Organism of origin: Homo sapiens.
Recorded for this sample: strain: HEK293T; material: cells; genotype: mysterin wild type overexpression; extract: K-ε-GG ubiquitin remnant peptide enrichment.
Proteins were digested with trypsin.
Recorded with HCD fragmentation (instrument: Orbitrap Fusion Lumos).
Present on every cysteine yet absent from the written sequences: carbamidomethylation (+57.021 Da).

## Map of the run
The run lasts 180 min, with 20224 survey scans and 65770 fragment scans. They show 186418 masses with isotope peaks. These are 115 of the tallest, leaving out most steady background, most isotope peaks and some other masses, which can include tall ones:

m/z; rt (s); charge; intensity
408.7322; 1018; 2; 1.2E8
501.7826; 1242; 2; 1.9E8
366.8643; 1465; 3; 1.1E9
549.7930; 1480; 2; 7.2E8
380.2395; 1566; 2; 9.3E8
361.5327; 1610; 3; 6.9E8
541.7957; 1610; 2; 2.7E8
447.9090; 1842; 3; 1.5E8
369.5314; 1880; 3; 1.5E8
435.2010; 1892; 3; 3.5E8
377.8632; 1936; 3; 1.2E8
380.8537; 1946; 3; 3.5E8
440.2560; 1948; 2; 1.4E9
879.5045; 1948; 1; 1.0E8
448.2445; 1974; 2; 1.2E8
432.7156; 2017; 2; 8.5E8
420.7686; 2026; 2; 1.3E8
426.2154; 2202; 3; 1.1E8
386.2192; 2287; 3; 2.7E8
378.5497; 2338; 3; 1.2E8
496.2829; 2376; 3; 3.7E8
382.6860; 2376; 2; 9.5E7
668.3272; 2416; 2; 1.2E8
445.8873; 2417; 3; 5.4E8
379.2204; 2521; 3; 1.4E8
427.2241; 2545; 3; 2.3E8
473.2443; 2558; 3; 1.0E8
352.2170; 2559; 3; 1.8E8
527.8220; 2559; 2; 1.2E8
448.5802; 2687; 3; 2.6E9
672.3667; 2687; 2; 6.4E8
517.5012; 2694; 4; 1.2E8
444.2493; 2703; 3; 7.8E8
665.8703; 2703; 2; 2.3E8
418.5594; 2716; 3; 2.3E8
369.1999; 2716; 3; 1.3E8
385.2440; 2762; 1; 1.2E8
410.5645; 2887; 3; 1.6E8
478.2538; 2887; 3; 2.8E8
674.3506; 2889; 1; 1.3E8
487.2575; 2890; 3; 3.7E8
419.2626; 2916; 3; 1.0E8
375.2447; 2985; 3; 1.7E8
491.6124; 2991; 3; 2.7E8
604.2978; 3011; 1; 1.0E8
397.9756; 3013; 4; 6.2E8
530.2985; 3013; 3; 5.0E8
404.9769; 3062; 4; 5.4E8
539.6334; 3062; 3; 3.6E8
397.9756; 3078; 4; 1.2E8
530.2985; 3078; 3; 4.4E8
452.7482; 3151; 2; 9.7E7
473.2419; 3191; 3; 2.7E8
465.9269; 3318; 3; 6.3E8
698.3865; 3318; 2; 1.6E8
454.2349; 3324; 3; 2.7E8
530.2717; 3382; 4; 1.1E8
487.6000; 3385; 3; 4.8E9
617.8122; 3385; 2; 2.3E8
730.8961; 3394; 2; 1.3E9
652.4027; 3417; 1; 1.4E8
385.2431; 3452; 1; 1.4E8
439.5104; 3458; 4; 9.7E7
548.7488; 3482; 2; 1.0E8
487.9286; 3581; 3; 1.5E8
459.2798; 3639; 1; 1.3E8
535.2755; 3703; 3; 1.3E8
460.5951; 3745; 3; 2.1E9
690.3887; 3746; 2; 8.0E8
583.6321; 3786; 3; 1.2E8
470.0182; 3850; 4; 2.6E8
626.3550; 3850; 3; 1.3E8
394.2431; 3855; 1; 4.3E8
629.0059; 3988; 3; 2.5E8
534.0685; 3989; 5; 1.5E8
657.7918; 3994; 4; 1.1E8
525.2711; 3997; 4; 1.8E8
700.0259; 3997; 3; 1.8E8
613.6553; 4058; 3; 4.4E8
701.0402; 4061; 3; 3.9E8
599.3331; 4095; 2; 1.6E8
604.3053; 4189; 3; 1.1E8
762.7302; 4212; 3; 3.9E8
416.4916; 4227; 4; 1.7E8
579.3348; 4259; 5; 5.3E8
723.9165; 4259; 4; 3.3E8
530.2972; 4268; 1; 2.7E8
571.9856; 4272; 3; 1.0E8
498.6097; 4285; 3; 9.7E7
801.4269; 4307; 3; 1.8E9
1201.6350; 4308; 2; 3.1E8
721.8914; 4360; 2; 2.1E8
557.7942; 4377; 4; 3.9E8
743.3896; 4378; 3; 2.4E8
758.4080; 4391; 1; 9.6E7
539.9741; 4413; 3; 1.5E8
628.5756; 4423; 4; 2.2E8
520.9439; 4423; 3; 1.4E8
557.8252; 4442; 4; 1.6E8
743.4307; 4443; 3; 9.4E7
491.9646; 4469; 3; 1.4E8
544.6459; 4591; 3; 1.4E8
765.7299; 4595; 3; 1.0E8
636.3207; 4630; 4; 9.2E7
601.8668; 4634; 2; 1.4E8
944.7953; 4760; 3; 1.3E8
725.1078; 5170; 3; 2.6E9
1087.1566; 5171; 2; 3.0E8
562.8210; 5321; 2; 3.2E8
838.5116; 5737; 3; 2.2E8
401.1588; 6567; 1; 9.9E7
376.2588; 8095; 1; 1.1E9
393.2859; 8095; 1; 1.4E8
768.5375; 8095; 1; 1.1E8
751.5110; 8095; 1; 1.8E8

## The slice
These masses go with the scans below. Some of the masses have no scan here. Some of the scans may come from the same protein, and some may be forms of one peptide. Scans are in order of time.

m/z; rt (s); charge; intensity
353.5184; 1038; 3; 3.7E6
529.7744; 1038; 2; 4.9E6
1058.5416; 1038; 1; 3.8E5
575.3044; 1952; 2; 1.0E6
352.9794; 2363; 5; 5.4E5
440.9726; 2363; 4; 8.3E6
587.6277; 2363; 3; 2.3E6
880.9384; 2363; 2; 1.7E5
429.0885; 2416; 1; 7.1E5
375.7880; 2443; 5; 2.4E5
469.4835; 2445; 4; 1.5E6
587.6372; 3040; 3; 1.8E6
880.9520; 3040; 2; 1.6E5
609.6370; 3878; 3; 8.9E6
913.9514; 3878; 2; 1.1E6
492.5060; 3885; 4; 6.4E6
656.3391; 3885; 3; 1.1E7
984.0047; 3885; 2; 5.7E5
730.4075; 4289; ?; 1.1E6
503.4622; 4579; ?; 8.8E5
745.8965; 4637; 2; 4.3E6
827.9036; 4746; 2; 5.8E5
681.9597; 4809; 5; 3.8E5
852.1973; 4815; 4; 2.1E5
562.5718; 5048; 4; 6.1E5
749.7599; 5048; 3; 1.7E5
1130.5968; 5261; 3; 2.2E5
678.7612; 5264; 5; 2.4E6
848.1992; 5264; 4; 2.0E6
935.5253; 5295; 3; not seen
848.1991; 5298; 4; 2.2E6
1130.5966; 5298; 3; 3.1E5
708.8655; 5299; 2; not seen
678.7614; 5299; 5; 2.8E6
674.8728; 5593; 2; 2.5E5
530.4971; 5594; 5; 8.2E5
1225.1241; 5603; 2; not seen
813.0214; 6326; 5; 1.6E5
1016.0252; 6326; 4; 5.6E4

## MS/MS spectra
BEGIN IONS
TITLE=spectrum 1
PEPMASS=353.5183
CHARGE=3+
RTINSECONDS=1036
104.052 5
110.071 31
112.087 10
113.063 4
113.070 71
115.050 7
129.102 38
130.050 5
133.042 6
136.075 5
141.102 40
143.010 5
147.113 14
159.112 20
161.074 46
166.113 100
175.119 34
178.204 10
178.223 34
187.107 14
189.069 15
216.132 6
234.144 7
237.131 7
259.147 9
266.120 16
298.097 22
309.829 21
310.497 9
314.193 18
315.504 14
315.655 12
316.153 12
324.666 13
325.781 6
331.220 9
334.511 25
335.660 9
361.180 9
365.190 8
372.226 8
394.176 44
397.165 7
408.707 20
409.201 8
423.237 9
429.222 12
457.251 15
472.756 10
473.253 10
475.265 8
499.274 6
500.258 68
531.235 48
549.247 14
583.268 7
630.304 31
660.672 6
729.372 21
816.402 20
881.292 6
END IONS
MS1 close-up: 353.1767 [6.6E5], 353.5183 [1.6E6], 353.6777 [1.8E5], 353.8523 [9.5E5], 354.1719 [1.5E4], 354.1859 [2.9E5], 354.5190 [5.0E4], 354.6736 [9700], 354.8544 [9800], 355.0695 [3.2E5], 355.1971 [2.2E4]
Interpretation: K(gg)SVVHCSK
Confidence: 0.99
Protein: E3 ubiquitin-protein ligase RNF213 (RNF213, Q63HN8)
Fragment matches: 147.11 = y1 +K | 234.14 = y2 +S | 394.18 = y3 +C | 531.24 = y4 +H | 266.12 = y4²⁺ | 630.30 = y5 +V | 315.66 = y5²⁺ | 729.37 = y6 +V | 365.19 = y6²⁺ | 816.40 = y7 +S | 408.71 = y7²⁺ | 129.10 = y1-H2O | 216.13 = y2-H2O | 397.17 = int. VHC | 423.24 = int. SVVH | 110.07 = Imm-H | 133.04 = Imm-C(cam)

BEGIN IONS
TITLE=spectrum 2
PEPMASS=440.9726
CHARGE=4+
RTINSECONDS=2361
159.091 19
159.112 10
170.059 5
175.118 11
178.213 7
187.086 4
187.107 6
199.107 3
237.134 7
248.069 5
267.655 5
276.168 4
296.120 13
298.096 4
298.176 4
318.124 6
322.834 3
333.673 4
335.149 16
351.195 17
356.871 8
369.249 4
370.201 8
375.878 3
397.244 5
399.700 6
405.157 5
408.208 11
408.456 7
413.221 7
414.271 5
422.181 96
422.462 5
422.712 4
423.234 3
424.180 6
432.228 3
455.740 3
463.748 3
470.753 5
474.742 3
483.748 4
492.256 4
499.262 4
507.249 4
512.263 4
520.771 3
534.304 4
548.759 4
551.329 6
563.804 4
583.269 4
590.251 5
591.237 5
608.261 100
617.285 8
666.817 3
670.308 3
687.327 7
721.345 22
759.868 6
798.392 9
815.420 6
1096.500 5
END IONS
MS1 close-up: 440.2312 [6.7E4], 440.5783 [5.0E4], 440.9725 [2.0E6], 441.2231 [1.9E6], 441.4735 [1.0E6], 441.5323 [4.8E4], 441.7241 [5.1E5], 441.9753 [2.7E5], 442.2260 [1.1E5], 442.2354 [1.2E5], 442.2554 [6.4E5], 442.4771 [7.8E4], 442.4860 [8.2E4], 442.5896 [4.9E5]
Interpretation: KSVVHCSK(gg)IWSCR
Confidence: 0.98
Protein: E3 ubiquitin-protein ligase RNF213 (RNF213, Q63HN8)
Fragment matches: 175.12 = y1 +R | 335.15 = y2 +C | 422.18 = y3 +S | 608.26 = y4 +W | 721.35 = y5 +I | 414.27 = b4 | 551.33 = b5 +H | 276.17 = b5²⁺ | 798.39 = b7 +CS | 399.70 = b7²⁺ | 520.77 = b8²⁺ +K(gg) | 318.12 = y2-NH3 | 405.16 = y3-NH3 | 590.25 = y4-H2O | 591.24 = y4-NH3 | 296.12 = y4-NH3²⁺ | 199.11 = b2-NH3 | 298.18 = b3-NH3 | 397.24 = b4-NH3 | 534.30 = b5-NH3 | 267.66 = b5-NH3²⁺ | 159.11 = int. SV-CO | 187.11 = int. SV | 237.13 = int. VH | 248.07 = int. CS | 298.10 = int. HC | 423.23 = int. SVVH | 159.09 = Imm-W

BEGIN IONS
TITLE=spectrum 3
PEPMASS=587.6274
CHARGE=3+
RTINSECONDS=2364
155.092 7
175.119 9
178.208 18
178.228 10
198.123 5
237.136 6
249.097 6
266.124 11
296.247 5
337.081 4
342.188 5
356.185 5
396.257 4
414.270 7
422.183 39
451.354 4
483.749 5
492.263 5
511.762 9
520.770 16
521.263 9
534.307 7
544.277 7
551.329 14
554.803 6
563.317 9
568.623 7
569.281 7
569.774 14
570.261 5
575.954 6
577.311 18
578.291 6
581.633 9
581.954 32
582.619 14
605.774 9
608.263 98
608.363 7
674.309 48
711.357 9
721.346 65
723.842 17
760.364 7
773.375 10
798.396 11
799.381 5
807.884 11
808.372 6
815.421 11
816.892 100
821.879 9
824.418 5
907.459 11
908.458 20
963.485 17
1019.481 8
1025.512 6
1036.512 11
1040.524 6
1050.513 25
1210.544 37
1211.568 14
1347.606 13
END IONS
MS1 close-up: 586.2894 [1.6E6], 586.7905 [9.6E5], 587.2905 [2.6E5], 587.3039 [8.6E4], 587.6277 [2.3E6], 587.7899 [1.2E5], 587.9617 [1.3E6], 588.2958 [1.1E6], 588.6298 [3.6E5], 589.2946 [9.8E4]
The same neutral mass as scan 2, in a different charge state and at about the same time. Shared peaks include scan 2's b4, b5, b7, b8²⁺, y1, y3, y4 and y5.
Interpretation: KSVVHCSK(gg)IWSCR
Confidence: 0.99
Protein: E3 ubiquitin-protein ligase RNF213 (RNF213, Q63HN8)
Fragment matches: 175.12 = y1 +R | 422.18 = y3 +SC | 608.26 = y4 +W | 721.35 = y5 +I | 963.49 = y6 +K(gg) | 1050.51 = y7 +S | 1210.54 = y8 +C | 605.77 = y8²⁺ | 1347.61 = y9 +H | 674.31 = y9²⁺ | 723.84 = y10²⁺ +V | 773.38 = y11²⁺ +V | 816.89 = y12²⁺ +S | 414.27 = b4 | 551.33 = b5 +H | 711.36 = b6 +C | 356.19 = b6²⁺ | 798.40 = b7 +S | 1040.52 = b8 +K(gg) | 520.77 = b8²⁺ | 577.31 = b9²⁺ +I | 807.88 = y12-H2O²⁺ | 808.37 = y12-NH3²⁺ | 198.12 = b2-H2O | 396.26 = b4-H2O | 534.31 = b5-NH3 | 511.76 = b8-H2O²⁺ | 581.63 = p-H2O³⁺ | 581.95 = p-NH3³⁺ | 237.14 = int. VH

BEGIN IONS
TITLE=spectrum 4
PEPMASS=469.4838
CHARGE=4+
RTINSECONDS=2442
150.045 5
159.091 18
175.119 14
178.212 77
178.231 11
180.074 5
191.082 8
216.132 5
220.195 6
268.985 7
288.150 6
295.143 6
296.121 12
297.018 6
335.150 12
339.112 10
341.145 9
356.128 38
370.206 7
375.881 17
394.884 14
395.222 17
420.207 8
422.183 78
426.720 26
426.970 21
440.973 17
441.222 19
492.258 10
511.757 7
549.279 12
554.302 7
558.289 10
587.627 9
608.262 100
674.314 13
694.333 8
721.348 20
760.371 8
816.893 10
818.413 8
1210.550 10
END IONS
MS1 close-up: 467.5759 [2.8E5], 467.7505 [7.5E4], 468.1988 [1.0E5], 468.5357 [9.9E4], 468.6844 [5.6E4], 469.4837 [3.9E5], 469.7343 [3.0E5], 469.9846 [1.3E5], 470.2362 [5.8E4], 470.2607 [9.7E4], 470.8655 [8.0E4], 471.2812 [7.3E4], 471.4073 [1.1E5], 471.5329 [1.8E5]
Relative to scan 2, the neutral mass is about 114.04 Da heavier. The peaks in common include scan 2's y1, y2, y3, y4 and y5.
Interpretation: K(gg)SVVHCSK(gg)IWSCR
Confidence: 0.90
Protein: E3 ubiquitin-protein ligase RNF213 (RNF213, Q63HN8)
Fragment matches: 175.12 = y1 +R | 335.15 = y2 +C | 422.18 = y3 +S | 608.26 = y4 +W | 721.35 = y5 +I | 1210.55 = y8 +CSK(gg) | 674.31 = y9²⁺ +H | 816.89 = y12²⁺ +SVV | 296.12 = y4-NH3²⁺ | 159.09 = Imm-W

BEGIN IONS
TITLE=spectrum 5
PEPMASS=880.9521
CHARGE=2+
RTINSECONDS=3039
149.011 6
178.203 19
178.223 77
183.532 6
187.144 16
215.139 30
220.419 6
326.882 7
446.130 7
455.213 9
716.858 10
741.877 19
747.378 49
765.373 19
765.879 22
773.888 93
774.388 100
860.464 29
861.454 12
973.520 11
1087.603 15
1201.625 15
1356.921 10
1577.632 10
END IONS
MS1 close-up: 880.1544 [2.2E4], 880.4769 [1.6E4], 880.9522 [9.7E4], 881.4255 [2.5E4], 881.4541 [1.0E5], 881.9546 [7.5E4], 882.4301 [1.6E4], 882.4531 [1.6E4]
Interpretation: TLPTM(ox)NNLISQDK(gg)R
Confidence: 0.90
Protein: E3 ubiquitin-protein ligase RNF213 (RNF213, Q63HN8)
Fragment matches: 747.38 = y5 | 860.46 = y6 +I | 1087.60 = y8 +NL | 1201.63 = y9 +N | 773.89 = y12²⁺ +PTM(ox) | 215.14 = b2 +TL | 716.86 = y11-NH3²⁺ | 765.37 = y12-NH3²⁺ | 187.14 = a2 | 765.88 = y12-NH3²⁺ iso1 | 774.39 = y12²⁺ iso1

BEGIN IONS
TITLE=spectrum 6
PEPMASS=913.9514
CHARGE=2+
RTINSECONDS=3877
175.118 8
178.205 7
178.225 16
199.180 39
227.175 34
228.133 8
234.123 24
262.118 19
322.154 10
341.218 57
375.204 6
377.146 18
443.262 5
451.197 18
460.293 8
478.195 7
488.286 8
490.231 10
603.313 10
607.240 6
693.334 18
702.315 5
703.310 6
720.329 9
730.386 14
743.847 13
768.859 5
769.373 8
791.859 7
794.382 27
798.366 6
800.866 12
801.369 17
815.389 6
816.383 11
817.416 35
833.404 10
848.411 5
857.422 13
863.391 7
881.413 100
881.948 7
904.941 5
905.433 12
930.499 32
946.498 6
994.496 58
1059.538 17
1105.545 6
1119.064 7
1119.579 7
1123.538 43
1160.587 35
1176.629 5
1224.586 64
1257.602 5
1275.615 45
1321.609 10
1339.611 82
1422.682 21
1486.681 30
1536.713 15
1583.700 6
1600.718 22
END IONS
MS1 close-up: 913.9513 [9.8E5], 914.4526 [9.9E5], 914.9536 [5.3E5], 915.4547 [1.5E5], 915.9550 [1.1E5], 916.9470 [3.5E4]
Interpretation: LLNFDTELSTK(gg)EM(ox)R
Confidence: 0.99
Protein: E3 ubiquitin-protein ligase RNF213 (RNF213, Q63HN8)
Fragment matches: 175.12 = y1 +R | 322.15 = y2 +M(ox) | 451.20 = y3 +E | 693.33 = y4 +K(gg) | 794.38 = y5 +T | 881.41 = y6 +S | 994.50 = y7 +L | 1123.54 = y8 +E | 1224.59 = y9 +T | 1339.61 = y10 +D | 1486.68 = y11 +F | 743.85 = y11²⁺ | 1600.72 = y12 +N | 800.87 = y12²⁺ | 227.18 = b2 +LL | 341.22 = b3 +N | 488.29 = b4 +F | 603.31 = b5 +D | 833.40 = b7 +TE | 730.39 = y5-CH4SO | 817.42 = y6-CH4SO | 930.50 = y7-CH4SO | 1059.54 = y8-CH4SO | 1160.59 = y9-CH4SO | 1275.62 = y10-CH4SO | 1321.61 = y10-H2O | 1422.68 = y11-CH4SO | 1583.70 = y12-NH3 | 791.86 = y12-H2O²⁺ | 815.39 = b7-H2O | 816.38 = b7-NH3 | 199.18 = a2 | 460.29 = a4 | 881.95 = p-CH4SO²⁺ | 904.94 = p-H2O²⁺ | 905.43 = p-NH3²⁺ | 228.13 = int. LN | 234.12 = int. NF-CO | 262.12 = int. NF | 375.20 = int. LNF | 377.15 = int. NFD | 478.20 = int. NFDT | 490.23 = int. LNFD | 801.37 = y12²⁺ iso1

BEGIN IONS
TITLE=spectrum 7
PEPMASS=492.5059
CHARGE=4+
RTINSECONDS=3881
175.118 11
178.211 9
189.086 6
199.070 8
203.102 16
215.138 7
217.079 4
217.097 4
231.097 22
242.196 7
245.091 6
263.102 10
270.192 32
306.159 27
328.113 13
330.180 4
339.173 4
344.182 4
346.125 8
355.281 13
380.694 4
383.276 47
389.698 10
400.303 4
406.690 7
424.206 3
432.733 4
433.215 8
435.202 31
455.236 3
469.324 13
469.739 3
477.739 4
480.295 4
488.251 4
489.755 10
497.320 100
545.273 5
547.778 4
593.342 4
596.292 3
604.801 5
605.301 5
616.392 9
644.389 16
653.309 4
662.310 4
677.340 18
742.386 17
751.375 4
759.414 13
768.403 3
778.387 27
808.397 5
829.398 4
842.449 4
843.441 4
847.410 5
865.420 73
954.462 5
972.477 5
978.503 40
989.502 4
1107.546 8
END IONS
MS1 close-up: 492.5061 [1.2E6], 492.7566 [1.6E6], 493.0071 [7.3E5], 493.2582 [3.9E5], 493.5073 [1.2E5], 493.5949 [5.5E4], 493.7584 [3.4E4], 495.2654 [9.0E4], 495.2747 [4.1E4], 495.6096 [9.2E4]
Interpretation: RLLNFDTELSTK(gg)EMR
Confidence: 0.99
Protein: E3 ubiquitin-protein ligase RNF213 (RNF213, Q63HN8)
Fragment matches: 175.12 = y1 +R | 306.16 = y2 +M | 435.20 = y3 +E | 677.34 = y4 +K(gg) | 339.17 = y4²⁺ | 778.39 = y5 +T | 389.70 = y5²⁺ | 865.42 = y6 +S | 433.22 = y6²⁺ | 978.50 = y7 +L | 489.76 = y7²⁺ | 1107.55 = y8 +E | 604.80 = y9²⁺ +T | 662.31 = y10²⁺ +D | 270.19 = b2 +RL | 383.28 = b3 +L | 497.32 = b4 +N | 644.39 = b5 +F | 759.41 = b6 +D | 989.50 = b8 +TE | 380.69 = y5-H2O²⁺ | 847.41 = y6-H2O | 424.21 = y6-H2O²⁺ | 545.27 = y8-H2O²⁺ | 596.29 = y9-NH3²⁺ | 653.31 = y10-H2O²⁺ | 480.30 = b4-NH3 | 742.39 = b6-NH3 | 842.45 = b7-H2O | 843.44 = b7-NH3 | 972.48 = b8-NH3 | 242.20 = a2 | 355.28 = a3 | 469.32 = a4 | 616.39 = a5 | 488.25 = p-NH3⁴⁺ | 189.09 = int. ST | 203.10 = int. TE-CO | 231.10 = int. TE | 263.10 = int. FD | 328.11 = int. DTE-H2O | 344.18 = int. TEL | 346.13 = int. DTE | 605.30 = y9²⁺ iso1

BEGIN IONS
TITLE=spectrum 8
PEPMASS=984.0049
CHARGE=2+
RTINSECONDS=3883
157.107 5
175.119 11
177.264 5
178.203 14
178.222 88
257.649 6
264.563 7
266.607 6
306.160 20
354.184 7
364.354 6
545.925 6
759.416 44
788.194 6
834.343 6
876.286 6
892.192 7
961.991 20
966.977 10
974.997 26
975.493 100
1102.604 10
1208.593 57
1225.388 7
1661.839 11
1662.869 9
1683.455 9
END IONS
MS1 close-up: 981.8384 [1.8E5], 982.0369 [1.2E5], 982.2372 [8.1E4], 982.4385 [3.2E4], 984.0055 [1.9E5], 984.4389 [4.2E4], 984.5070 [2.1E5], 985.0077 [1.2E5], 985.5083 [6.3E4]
Same neutral mass as scan 7, in a different charge state and at about the same time. Recurring here: that scan's b6, y1 and y2.
Interpretation: RLLNFDTELSTK(gg)EMR
Confidence: 0.90
Protein: E3 ubiquitin-protein ligase RNF213 (RNF213, Q63HN8)
Fragment matches: 175.12 = y1 +R | 306.16 = y2 +M | 1208.59 = y9 | 759.42 = b6 | 1102.60 = b9 +TEL | 1661.84 = b13 | 157.11 = y1-H2O | 975.00 = p-H2O²⁺ | 975.49 = p-NH3²⁺

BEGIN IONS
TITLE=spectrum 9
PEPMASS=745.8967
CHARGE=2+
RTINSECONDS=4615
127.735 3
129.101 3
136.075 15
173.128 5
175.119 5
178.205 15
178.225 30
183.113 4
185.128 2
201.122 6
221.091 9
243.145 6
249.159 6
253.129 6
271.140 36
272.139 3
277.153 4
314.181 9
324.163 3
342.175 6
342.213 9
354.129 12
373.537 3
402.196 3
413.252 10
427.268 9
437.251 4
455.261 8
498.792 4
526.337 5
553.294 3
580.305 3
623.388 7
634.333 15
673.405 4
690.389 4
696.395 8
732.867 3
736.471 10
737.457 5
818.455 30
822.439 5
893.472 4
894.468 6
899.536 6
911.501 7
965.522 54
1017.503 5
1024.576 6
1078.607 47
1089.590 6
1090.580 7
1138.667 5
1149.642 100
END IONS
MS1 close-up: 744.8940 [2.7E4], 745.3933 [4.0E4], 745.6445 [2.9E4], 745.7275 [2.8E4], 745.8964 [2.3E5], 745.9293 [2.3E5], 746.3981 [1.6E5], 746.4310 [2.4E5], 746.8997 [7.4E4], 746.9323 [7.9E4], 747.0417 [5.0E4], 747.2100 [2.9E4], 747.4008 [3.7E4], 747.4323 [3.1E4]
Interpretation: ISSNPVAK(gg)IIYGD
Confidence: 0.90
Protein: E3 ubiquitin-protein ligase RNF213 (RNF213, Q63HN8)
Fragment matches: 354.13 = y3 +YGD | 580.31 = y5 +II | 822.44 = y6 +K(gg) | 893.47 = y7 +A | 1089.59 = y9 +PV | 201.12 = b2 +IS | 402.20 = b4 +SN | 911.50 = b8 | 1024.58 = b9 +I | 183.11 = b2-H2O | 894.47 = b8-NH3 | 173.13 = a2 | 136.08 = Imm-Y

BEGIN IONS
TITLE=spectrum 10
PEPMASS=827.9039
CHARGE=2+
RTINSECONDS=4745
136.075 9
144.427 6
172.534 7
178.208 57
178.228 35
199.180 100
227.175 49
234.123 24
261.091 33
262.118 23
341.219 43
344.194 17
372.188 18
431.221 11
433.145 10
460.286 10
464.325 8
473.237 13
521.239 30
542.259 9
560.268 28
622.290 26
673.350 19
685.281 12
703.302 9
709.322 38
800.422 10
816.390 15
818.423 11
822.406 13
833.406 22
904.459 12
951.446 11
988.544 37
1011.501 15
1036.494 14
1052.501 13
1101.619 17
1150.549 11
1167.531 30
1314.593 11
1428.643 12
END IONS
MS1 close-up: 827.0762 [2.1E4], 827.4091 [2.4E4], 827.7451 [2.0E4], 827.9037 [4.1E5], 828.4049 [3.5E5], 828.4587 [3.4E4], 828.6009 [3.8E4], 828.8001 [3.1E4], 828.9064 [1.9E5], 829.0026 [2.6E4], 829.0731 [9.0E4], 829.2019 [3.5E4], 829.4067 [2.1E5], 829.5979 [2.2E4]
Compared with scan 6, this peptide measures about 172.10 Da lighter. Shared peaks include scan 6's b2, b3 and b7. Moved by the same mass: scan 6's y4 to 521.24 (y3 here), y5 to 622.29 (y4 here), y6 to 709.32 (y5 here), y7 to 822.41 (y6 here), y8 to 951.45 (y7 here).
Interpretation: LLNFDTELSTK(gg)EM
Confidence: 0.99
Protein: E3 ubiquitin-protein ligase RNF213 (RNF213, Q63HN8)
Fragment matches: 521.24 = y3 +K(gg)EM | 622.29 = y4 +T | 709.32 = y5 +S | 822.41 = y6 +L | 951.45 = y7 +E | 1052.50 = y8 +T | 1167.53 = y9 +D | 1314.59 = y10 +F | 1428.64 = y11 +N | 227.18 = b2 +LL | 341.22 = b3 +N | 833.41 = b7 | 261.09 = y2-H2O | 816.39 = b7-NH3 | 199.18 = a2 | 234.12 = int. NF-CO | 262.12 = int. NF | 344.19 = int. TK(gg) | 372.19 = int. K(gg)E | 473.24 = int. TK(gg)E | 560.27 = int. STK(gg)E

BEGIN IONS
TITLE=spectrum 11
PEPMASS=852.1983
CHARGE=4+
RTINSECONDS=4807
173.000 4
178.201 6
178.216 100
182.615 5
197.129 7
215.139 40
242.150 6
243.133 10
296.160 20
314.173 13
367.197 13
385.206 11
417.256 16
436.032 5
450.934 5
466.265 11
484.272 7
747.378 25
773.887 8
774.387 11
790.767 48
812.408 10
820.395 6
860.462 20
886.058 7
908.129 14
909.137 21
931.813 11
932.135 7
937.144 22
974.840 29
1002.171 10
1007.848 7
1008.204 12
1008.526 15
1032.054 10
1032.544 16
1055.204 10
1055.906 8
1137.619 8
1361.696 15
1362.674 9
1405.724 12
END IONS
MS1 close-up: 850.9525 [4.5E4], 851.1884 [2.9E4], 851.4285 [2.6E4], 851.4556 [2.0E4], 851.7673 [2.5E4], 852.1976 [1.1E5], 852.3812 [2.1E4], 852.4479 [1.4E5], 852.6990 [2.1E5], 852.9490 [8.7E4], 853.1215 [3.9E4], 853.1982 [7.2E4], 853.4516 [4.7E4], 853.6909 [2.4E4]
Against scan 5, this peptide measures about 1644.87 Da heavier. The peaks in common include that scan's y5, y6 and y12²⁺.
Interpretation: EIAAVISPELEHLDKTLPTM(ox)NNLISQDK(gg)R
Confidence: 0.90
Protein: E3 ubiquitin-protein ligase RNF213 (RNF213, Q63HN8)
Fragment matches: 417.26 = y2 +K(gg)R | 747.38 = y5 +SQD | 860.46 = y6 +I | 773.89 = y12²⁺ | 1361.70 = y22²⁺ | 908.13 = y22³⁺ | 937.14 = y23³⁺ +S | 974.84 = y24³⁺ +I | 1007.85 = y25³⁺ +V | 1055.20 = y27³⁺ +AA | 243.13 = b2 +EI | 314.17 = b3 +A | 385.21 = b4 +A | 484.27 = b5 +V | 296.16 = b3-H2O | 367.20 = b4-H2O | 466.27 = b5-H2O | 215.14 = a2 | 242.15 = int. AAV | 774.39 = y12²⁺ iso1

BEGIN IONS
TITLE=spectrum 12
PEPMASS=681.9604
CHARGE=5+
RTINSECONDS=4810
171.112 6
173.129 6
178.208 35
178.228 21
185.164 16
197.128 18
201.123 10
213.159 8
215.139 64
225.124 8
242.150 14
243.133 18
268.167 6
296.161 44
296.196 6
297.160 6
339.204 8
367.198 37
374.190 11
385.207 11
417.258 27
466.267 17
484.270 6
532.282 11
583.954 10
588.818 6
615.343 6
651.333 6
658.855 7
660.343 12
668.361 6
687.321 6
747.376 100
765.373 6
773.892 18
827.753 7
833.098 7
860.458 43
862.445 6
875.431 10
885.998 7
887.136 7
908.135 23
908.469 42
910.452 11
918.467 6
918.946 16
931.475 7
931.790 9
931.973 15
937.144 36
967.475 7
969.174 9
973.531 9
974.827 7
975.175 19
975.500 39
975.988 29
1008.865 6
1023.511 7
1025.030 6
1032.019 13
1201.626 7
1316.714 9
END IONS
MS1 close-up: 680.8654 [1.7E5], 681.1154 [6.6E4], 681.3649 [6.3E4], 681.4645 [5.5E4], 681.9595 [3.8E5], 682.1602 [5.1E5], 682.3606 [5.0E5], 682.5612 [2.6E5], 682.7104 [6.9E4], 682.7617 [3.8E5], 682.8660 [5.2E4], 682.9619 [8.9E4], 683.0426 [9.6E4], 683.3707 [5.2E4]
The same neutral mass as scan 11, in a different charge state and at about the same time. Recurring here: that scan's b5, y2, y5, y6, y12²⁺, y22³⁺, y23³⁺ and y24³⁺.
Interpretation: EIAAVISPELEHLDKTLPTM(ox)NNLISQDK(gg)R
Confidence: 0.90
Protein: E3 ubiquitin-protein ligase RNF213 (RNF213, Q63HN8)
Fragment matches: 417.26 = y2 +K(gg)R | 532.28 = y3 +D | 660.34 = y4 +Q | 747.38 = y5 +S | 374.19 = y5²⁺ | 860.46 = y6 +I | 973.53 = y7 +L | 1201.63 = y9 +NN | 773.89 = y12²⁺ +PTM(ox) | 908.14 = y22³⁺ | 937.14 = y23³⁺ +S | 974.83 = y24³⁺ +I | 243.13 = b2 +EI | 385.21 = b4 +AA | 484.27 = b5 +V | 887.14 = b24³⁺ | 765.37 = y12-NH3²⁺ | 225.12 = b2-H2O | 296.16 = b3-H2O | 367.20 = b4-H2O | 466.27 = b5-H2O | 215.14 = a2 | 171.11 = int. AV | 173.13 = int. IS-CO | 185.16 = int. VI-CO | 201.12 = int. IS | 213.16 = int. VI | 242.15 = int. AAV | 908.47 = y22³⁺ iso1

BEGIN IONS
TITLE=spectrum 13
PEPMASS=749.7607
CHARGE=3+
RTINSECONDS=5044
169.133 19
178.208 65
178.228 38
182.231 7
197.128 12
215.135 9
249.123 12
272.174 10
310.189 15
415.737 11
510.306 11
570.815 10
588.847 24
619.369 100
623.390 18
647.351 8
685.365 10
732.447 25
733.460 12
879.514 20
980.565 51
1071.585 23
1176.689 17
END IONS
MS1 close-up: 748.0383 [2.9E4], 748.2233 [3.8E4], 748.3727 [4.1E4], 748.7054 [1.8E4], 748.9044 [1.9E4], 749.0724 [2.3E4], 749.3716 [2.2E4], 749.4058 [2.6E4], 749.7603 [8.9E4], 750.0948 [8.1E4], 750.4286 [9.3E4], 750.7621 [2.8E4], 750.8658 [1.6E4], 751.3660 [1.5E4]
Interpretation: PVAK(gg)IIYGDPVTFLPHLPR
Confidence: 0.99
Protein: E3 ubiquitin-protein ligase RNF213 (RNF213, Q63HN8)
Fragment matches: 272.17 = y2 +PR | 619.37 = y5 +PHL | 310.19 = y5²⁺ | 732.45 = y6 +L | 879.51 = y7 +F | 980.57 = y8 +T | 1176.69 = y10 +PV | 588.85 = y10²⁺ | 197.13 = b2 +PV | 510.31 = b4 +AK(gg) | 623.39 = b5 +I | 1071.59 = b9 | 169.13 = a2 | 249.12 = int. TF

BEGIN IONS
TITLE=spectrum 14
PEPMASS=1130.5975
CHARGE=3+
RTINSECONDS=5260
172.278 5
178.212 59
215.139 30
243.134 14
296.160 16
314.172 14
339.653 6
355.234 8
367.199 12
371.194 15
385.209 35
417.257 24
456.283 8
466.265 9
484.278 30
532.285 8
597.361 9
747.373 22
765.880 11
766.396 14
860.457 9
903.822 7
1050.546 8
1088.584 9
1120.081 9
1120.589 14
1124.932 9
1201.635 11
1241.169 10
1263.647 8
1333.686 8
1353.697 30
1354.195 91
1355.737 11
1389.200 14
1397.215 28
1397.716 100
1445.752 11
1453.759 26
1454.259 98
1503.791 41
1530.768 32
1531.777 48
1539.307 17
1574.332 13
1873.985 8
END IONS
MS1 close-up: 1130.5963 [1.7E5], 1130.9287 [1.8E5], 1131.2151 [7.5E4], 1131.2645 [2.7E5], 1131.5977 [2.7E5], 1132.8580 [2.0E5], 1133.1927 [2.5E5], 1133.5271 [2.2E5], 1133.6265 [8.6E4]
Compared with scan 11, this peptide measures about 15.99 Da lighter. Recurring here: that scan's b2, b3, b4, b5, y2, y5 and y6. Shifted by that mass, divided by the ion's charge: scan 11's y12²⁺ to 765.88, y22²⁺ to 1353.70.
Interpretation: EIAAVISPELEHLDKTLPTMNNLISQDK(gg)R
Confidence: 0.90
Protein: E3 ubiquitin-protein ligase RNF213 (RNF213, Q63HN8)
Fragment matches: 417.26 = y2 +K(gg)R | 532.29 = y3 +D | 747.37 = y5 +SQ | 860.46 = y6 +I | 1201.64 = y9 +NNL | 1530.77 = y12 +PTM | 765.88 = y12²⁺ | 1353.70 = y22²⁺ | 1397.22 = y23²⁺ +S | 1453.76 = y24²⁺ +I | 1574.33 = y27²⁺ +AAV | 243.13 = b2 +EI | 314.17 = b3 +A | 385.21 = b4 +A | 484.28 = b5 +V | 597.36 = b6 +I | 296.16 = b3-H2O | 367.20 = b4-H2O | 466.27 = b5-H2O | 215.14 = a2 | 456.28 = a5 | 1124.93 = p-NH3³⁺ | 355.23 = int. IAAV | 1354.20 = y22²⁺ iso1 | 1531.78 = y12 iso1

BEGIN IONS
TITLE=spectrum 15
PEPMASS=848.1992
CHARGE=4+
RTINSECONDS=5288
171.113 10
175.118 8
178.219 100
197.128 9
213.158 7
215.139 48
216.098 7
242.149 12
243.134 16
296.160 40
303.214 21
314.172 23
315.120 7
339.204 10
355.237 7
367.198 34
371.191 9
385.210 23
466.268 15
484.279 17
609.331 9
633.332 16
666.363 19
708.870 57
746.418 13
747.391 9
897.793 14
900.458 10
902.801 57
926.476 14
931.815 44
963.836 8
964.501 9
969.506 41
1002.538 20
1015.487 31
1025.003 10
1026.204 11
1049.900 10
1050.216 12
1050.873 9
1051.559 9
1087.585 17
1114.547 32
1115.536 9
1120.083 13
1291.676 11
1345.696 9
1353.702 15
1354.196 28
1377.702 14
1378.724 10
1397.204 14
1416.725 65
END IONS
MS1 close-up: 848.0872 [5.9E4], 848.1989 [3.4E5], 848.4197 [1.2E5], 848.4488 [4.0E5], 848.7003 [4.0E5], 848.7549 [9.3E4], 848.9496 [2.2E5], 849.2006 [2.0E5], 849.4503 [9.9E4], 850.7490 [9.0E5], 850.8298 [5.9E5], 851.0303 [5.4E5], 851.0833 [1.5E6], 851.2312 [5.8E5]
Same neutral mass as scan 14, at another charge and at about the same time. A modification may sit on another residue here, which would move the fragments between the two sites. Shared peaks include that scan's b2, b3, b4, b5, y22²⁺ and y23²⁺.
Interpretation: EIAAVISPELEHLDK(gg)TLPTMNNLISQDKR
Confidence: 0.90
Protein: E3 ubiquitin-protein ligase RNF213 (RNF213, Q63HN8)
Fragment matches: 175.12 = y1 +R | 303.21 = y2 +K | 633.33 = y5 +SQD | 746.42 = y6 +I | 1087.59 = y9 +NNL | 1416.73 = y12 +PTM | 708.87 = y12²⁺ | 1353.70 = y22²⁺ | 902.80 = y22³⁺ | 1397.20 = y23²⁺ +S | 931.82 = y23³⁺ | 969.51 = y24³⁺ +I | 1002.54 = y25³⁺ +V | 1026.20 = y26³⁺ +A | 1049.90 = y27³⁺ +A | 243.13 = b2 +EI | 314.17 = b3 +A | 385.21 = b4 +A | 484.28 = b5 +V | 296.16 = b3-H2O | 367.20 = b4-H2O | 466.27 = b5-H2O | 215.14 = a2 | 171.11 = int. AV | 213.16 = int. VI | 216.10 = int. SQ | 242.15 = int. AAV | 355.24 = int. IAAV | 1354.20 = y22²⁺ iso1

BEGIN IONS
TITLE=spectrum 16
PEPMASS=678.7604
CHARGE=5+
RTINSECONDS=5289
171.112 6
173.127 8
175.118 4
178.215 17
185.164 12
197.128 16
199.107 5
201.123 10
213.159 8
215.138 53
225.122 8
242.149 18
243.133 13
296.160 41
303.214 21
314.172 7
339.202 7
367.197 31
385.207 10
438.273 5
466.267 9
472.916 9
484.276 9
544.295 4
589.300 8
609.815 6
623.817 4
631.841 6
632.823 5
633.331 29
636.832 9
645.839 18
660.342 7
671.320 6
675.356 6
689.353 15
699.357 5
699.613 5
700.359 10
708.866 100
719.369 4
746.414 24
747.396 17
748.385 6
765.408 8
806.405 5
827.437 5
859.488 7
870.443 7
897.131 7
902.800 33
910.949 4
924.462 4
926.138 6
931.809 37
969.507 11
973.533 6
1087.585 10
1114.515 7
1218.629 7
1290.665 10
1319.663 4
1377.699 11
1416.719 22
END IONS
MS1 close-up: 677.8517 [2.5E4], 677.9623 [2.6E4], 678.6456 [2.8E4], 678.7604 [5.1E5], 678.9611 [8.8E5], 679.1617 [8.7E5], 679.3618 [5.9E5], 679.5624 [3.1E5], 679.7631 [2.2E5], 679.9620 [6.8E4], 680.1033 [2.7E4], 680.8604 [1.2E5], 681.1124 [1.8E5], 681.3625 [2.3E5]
Same neutral mass as scan 15, in a different charge state and at about the same time. Recurring here: that scan's y5, y6, y9, y12, y12²⁺, y22³⁺, y23³⁺ and y24³⁺.
Interpretation: EIAAVISPELEHLDK(gg)TLPTMNNLISQDKR
Confidence: 0.99
Protein: E3 ubiquitin-protein ligase RNF213 (RNF213, Q63HN8)
Fragment matches: 175.12 = y1 +R | 303.21 = y2 +K | 633.33 = y5 +SQD | 746.41 = y6 +I | 859.49 = y7 +L | 973.53 = y8 +N | 1087.59 = y9 +N | 544.30 = y9²⁺ | 1218.63 = y10 +M | 609.82 = y10²⁺ | 1319.66 = y11 +T | 660.34 = y11²⁺ | 1416.72 = y12 +P | 708.87 = y12²⁺ | 472.92 = y12³⁺ | 765.41 = y13²⁺ +L | 827.44 = y20³⁺ | 870.44 = y21³⁺ +E | 902.80 = y22³⁺ +P | 931.81 = y23³⁺ +S | 969.51 = y24³⁺ +I | 243.13 = b2 +EI | 314.17 = b3 +A | 385.21 = b4 +A | 484.28 = b5 +V | 700.36 = y12-NH3²⁺ | 225.12 = b2-H2O | 296.16 = b3-H2O | 367.20 = b4-H2O | 466.27 = b5-H2O | 215.14 = a2 | 675.36 = p-NH3⁵⁺ | 171.11 = int. AV | 173.13 = int. IS-CO | 185.16 = int. VI-CO | 199.11 = int. PT | 201.12 = int. IS | 213.16 = int. VI | 242.15 = int. AAV | 671.32 = int. PTMNNL | 719.37 = int. PELEHL

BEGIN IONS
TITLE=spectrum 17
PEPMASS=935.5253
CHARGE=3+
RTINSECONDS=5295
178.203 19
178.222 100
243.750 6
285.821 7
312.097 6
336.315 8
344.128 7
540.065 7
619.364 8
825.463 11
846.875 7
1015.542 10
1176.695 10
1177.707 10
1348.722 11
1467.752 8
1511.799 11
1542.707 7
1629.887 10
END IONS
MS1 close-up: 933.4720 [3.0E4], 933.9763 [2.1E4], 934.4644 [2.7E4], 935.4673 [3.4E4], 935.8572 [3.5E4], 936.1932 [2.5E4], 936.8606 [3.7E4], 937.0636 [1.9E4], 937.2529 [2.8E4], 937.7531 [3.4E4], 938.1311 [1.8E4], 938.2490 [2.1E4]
Interpretation: RISSNPVAK(gg)IIYGDPVTFLPHLPR
Confidence: 0.60
Protein: E3 ubiquitin-protein ligase RNF213 (RNF213, Q63HN8), if the peptide is right
Fragment matches: 619.36 = y5 | 1176.70 = y10 | 1348.72 = y12 +GD | 1511.80 = y13 +Y | 825.46 = b8 | 1177.71 = y10 iso1

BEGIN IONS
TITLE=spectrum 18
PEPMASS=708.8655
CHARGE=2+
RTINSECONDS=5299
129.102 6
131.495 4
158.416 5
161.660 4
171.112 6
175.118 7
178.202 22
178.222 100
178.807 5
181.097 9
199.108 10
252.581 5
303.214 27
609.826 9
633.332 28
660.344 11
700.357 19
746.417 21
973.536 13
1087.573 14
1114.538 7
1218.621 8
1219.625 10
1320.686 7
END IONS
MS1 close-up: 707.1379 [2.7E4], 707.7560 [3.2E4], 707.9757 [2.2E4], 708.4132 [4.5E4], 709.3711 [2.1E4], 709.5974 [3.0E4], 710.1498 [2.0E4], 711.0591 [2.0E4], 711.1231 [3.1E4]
Against scan 16, this peptide measures about 1973.05 Da lighter. The peaks in common include that scan's y2, y5, y6, y8, y9, y10, y10²⁺ and y11²⁺.
Interpretation: PTMNNLISQDKR
Confidence: 0.99
Protein: E3 ubiquitin-protein ligase RNF213 (RNF213, Q63HN8)
Fragment matches: 175.12 = y1 +R | 303.21 = y2 +K | 633.33 = y5 +SQD | 746.42 = y6 +I | 973.54 = y8 +NL | 1087.57 = y9 +N | 1218.62 = y10 +M | 609.83 = y10²⁺ | 660.34 = y11²⁺ +T | 199.11 = b2 +PT | 1114.54 = b10 | 181.10 = b2-H2O | 171.11 = a2 | 700.36 = p-NH3²⁺ | 1219.63 = y10 iso1

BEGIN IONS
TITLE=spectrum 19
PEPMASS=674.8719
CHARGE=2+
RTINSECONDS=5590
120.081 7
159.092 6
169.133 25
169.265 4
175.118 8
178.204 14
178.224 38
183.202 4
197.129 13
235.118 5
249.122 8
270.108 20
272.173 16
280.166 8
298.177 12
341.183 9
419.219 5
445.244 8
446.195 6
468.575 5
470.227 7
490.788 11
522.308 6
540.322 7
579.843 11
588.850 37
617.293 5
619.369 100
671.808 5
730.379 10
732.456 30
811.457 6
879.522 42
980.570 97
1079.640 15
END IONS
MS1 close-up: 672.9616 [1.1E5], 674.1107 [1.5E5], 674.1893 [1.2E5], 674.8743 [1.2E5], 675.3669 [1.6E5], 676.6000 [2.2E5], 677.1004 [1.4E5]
Against scan 13, this peptide measures about 898.53 Da lighter. Recurring here: scan 13's y2, y5, y6, y7, y8 and y10²⁺.
Interpretation: GDPVTFLPHLPR
Confidence: 0.99
Protein: E3 ubiquitin-protein ligase RNF213 (RNF213, Q63HN8)
Fragment matches: 175.12 = y1 +R | 272.17 = y2 +P | 619.37 = y5 +PHL | 732.46 = y6 +L | 879.52 = y7 +F | 980.57 = y8 +T | 490.79 = y8²⁺ | 1079.64 = y9 +V | 540.32 = y9²⁺ | 588.85 = y10²⁺ +P | 270.11 = b3 +GDP | 470.23 = b5 +VT | 617.29 = b6 +F | 730.38 = b7 +L | 579.84 = y10-H2O²⁺ | 169.13 = int. PV-CO | 197.13 = int. PV | 235.12 = int. PH | 249.12 = int. TF | 280.17 = int. PVT-H2O | 298.18 = int. PVT | 445.24 = int. PVTF | 120.08 = Imm-F

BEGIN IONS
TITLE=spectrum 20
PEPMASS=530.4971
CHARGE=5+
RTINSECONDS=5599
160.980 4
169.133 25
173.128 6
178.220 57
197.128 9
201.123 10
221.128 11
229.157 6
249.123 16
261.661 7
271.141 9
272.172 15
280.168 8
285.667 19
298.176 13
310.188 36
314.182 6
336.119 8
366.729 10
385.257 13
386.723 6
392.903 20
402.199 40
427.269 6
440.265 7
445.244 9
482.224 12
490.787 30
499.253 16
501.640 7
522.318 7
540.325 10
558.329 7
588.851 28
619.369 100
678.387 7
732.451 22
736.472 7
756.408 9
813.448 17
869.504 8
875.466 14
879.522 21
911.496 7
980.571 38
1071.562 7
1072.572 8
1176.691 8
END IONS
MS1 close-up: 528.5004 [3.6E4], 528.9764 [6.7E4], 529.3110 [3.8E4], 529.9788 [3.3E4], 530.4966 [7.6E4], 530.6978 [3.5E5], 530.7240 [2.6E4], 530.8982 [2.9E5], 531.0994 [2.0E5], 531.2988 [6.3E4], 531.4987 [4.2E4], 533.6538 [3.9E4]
Compared with scan 13, this peptide measures about 401.19 Da heavier. Shared peaks include that scan's y2, y5, y5²⁺, y6, y7, y8, y10 and y10²⁺. Moved by the same mass: scan 13's b4 to 911.50 (b8 here).
Interpretation: ISSNPVAK(gg)IIYGDPVTFLPHLPR
Confidence: 0.99
Protein: E3 ubiquitin-protein ligase RNF213 (RNF213, Q63HN8)
Fragment matches: 272.17 = y2 +PR | 385.26 = y3 +L | 522.32 = y4 +H | 261.66 = y4²⁺ | 619.37 = y5 +P | 310.19 = y5²⁺ | 732.45 = y6 +L | 366.73 = y6²⁺ | 879.52 = y7 +F | 440.27 = y7²⁺ | 980.57 = y8 +T | 490.79 = y8²⁺ | 540.33 = y9²⁺ +V | 1176.69 = y10 +P | 588.85 = y10²⁺ | 392.90 = y10³⁺ | 756.41 = y13²⁺ +YGD | 201.12 = b2 +IS | 402.20 = b4 +SN | 499.25 = b5 +P | 911.50 = b8 +VAK(gg) | 482.22 = b5-NH3 | 173.13 = a2 | 169.13 = int. PV-CO | 197.13 = int. PV | 221.13 = int. TF-CO | 249.12 = int. TF | 280.17 = int. PVT-H2O | 298.18 = int. PVT | 314.18 = int. AK(gg) | 336.12 = int. YGD | 427.27 = int. AK(gg)I | 445.24 = int. PVTF | 558.33 = int. PVTFL | 736.47 = int. PVAK(gg)II

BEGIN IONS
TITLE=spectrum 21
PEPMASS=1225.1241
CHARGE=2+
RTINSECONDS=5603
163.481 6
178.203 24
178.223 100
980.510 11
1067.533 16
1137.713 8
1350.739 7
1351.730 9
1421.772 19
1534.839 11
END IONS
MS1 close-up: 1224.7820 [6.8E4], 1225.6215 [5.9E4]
Interpretation: NNWEK(gg)EIAAVISPELEHLDK
Confidence: 0.90
Protein: E3 ubiquitin-protein ligase RNF213 (RNF213, Q63HN8)
Fragment matches: 980.51 = y8 | 1067.53 = y9 +S | 1350.74 = y12 +AVI | 1421.77 = y13 +A | 1534.84 = y14 +I | 1351.73 = y12 iso1

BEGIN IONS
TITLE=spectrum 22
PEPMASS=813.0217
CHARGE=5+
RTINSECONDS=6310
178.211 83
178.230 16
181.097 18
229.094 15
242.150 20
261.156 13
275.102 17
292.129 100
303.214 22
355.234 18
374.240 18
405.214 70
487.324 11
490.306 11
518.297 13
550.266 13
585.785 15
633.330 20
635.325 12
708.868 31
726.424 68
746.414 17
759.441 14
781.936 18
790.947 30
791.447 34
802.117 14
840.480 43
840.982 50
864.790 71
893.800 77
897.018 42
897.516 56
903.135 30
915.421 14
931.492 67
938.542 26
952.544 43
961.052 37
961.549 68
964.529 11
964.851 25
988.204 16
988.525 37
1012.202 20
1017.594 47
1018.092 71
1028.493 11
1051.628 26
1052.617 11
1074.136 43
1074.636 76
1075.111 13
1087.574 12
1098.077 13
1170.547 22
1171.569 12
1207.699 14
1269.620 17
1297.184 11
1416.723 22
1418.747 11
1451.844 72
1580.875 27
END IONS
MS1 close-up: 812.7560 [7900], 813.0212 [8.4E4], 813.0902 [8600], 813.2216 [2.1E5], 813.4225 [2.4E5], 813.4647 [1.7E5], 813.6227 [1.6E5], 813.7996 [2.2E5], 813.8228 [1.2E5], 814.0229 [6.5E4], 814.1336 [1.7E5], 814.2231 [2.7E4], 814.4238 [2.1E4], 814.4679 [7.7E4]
Against scan 15, this peptide measures about 671.30 Da heavier. The peaks in common include that scan's y2, y5, y6, y9, y12 and y12²⁺.
Interpretation: NNWEK(gg)EIAAVISPELEHLDKTLPTMNNLISQDKR
Confidence: 0.90
Protein: E3 ubiquitin-protein ligase RNF213 (RNF213, Q63HN8)
Fragment matches: 303.21 = y2 +KR | 633.33 = y5 +SQD | 746.41 = y6 +I | 1087.57 = y9 +NNL | 1416.72 = y12 +PTM | 708.87 = y12²⁺ | 864.79 = y22³⁺ | 893.80 = y23³⁺ +S | 931.49 = y24³⁺ +I | 964.53 = y25³⁺ +V | 988.20 = y26³⁺ +A | 229.09 = b2 +NN | 1028.49 = b7 | 550.27 = b8²⁺ +A | 1170.55 = b9 +A | 585.79 = b9²⁺ | 1269.62 = b10 +V | 635.33 = b10²⁺ | 242.15 = int. AAV | 355.23 = int. IAAV

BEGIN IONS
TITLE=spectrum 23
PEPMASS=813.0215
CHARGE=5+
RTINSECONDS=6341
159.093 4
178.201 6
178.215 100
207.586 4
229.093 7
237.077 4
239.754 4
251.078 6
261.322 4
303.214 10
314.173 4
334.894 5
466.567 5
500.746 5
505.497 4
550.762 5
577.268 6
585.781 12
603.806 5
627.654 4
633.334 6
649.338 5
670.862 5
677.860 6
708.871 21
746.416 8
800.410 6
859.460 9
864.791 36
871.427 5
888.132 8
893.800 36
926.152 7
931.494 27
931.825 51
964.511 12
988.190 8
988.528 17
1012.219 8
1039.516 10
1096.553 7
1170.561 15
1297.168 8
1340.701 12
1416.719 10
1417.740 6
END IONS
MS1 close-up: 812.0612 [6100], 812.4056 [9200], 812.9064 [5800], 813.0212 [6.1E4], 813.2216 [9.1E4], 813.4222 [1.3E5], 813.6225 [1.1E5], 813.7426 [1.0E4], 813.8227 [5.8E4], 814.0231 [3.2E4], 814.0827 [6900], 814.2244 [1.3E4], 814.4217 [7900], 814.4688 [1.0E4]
Same precursor as scan 22. Recurring here: scan 22's y6, y12, y12²⁺, y22³⁺, y23³⁺, y24³⁺, y25³⁺ and y26³⁺.
Interpretation: NNWEK(gg)EIAAVISPELEHLDKTLPTMNNLISQDKR
Confidence: 0.90
Protein: E3 ubiquitin-protein ligase RNF213 (RNF213, Q63HN8)
Fragment matches: 303.21 = y2 +KR | 633.33 = y5 +SQD | 746.42 = y6 +I | 1416.72 = y12 | 708.87 = y12²⁺ | 864.79 = y22³⁺ | 893.80 = y23³⁺ +S | 931.49 = y24³⁺ +I | 964.51 = y25³⁺ +V | 988.19 = y26³⁺ +A | 229.09 = b2 +NN | 1170.56 = b9 | 585.78 = b9²⁺ | 577.27 = b9-NH3²⁺ | 314.17 = int. EIA | 159.09 = Imm-W | 931.83 = y24³⁺ iso1 | 988.53 = y26³⁺ iso1

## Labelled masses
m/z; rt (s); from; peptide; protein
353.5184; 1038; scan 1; K(gg)SVVHCSK; RNF213
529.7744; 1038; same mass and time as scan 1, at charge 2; K(gg)SVVHCSK; RNF213
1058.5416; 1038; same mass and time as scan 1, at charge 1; K(gg)SVVHCSK; RNF213
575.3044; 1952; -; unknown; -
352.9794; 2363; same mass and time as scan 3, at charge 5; KSVVHCSK(gg)IWSCR; RNF213
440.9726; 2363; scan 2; KSVVHCSK(gg)IWSCR; RNF213
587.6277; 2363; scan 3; KSVVHCSK(gg)IWSCR; RNF213
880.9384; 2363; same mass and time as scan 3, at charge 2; KSVVHCSK(gg)IWSCR; RNF213
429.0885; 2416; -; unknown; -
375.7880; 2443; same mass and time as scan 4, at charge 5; K(gg)SVVHCSK(gg)IWSCR; RNF213
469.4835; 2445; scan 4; K(gg)SVVHCSK(gg)IWSCR; RNF213
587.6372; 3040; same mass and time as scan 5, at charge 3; TLPTM(ox)NNLISQDK(gg)R; RNF213
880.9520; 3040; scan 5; TLPTM(ox)NNLISQDK(gg)R; RNF213
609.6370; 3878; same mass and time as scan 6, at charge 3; LLNFDTELSTK(gg)EM(ox)R; RNF213
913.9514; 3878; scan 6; LLNFDTELSTK(gg)EM(ox)R; RNF213
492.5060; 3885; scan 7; RLLNFDTELSTK(gg)EMR; RNF213
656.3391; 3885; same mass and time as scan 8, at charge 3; RLLNFDTELSTK(gg)EMR; RNF213
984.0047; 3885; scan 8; RLLNFDTELSTK(gg)EMR; RNF213
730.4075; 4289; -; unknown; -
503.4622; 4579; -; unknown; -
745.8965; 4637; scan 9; ISSNPVAK(gg)IIYGD; RNF213
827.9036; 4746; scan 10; LLNFDTELSTK(gg)EM; RNF213
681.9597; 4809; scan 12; EIAAVISPELEHLDKTLPTM(ox)NNLISQDK(gg)R; RNF213
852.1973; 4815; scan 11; EIAAVISPELEHLDKTLPTM(ox)NNLISQDK(gg)R; RNF213
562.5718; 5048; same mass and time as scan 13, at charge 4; PVAK(gg)IIYGDPVTFLPHLPR; RNF213
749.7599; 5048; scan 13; PVAK(gg)IIYGDPVTFLPHLPR; RNF213
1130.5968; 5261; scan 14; EIAAVISPELEHLDKTLPTMNNLISQDK(gg)R; RNF213
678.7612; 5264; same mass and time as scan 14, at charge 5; EIAAVISPELEHLDKTLPTMNNLISQDK(gg)R; RNF213
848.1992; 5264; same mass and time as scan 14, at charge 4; EIAAVISPELEHLDKTLPTMNNLISQDK(gg)R; RNF213
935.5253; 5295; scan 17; RISSNPVAK(gg)IIYGDPVTFLPHLPR (uncertain); RNF213, if the peptide is right
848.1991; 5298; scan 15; EIAAVISPELEHLDK(gg)TLPTMNNLISQDKR; RNF213
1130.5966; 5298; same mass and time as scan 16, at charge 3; EIAAVISPELEHLDK(gg)TLPTMNNLISQDKR; RNF213
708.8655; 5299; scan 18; PTMNNLISQDKR; RNF213
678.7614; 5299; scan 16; EIAAVISPELEHLDK(gg)TLPTMNNLISQDKR; RNF213
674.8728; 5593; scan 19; GDPVTFLPHLPR; RNF213
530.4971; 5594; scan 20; ISSNPVAK(gg)IIYGDPVTFLPHLPR; RNF213
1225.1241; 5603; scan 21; NNWEK(gg)EIAAVISPELEHLDK; RNF213
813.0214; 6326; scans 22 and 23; NNWEK(gg)EIAAVISPELEHLDKTLPTMNNLISQDKR; RNF213
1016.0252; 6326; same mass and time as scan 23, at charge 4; NNWEK(gg)EIAAVISPELEHLDKTLPTMNNLISQDKR; RNF213

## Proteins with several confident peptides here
- Scans 1, 2, 3, 4, 5, 6, 7, 8, 9, 10, 11, 12, 13, 14, 15, 16, 18, 19, 20, 21, 22 and 23: 14 peptides of E3 ubiquitin-protein ligase RNF213 (RNF213, Q63HN8). These scans cover residues 4660-4744 of its 5207 residues. Scan 17 may belong here too.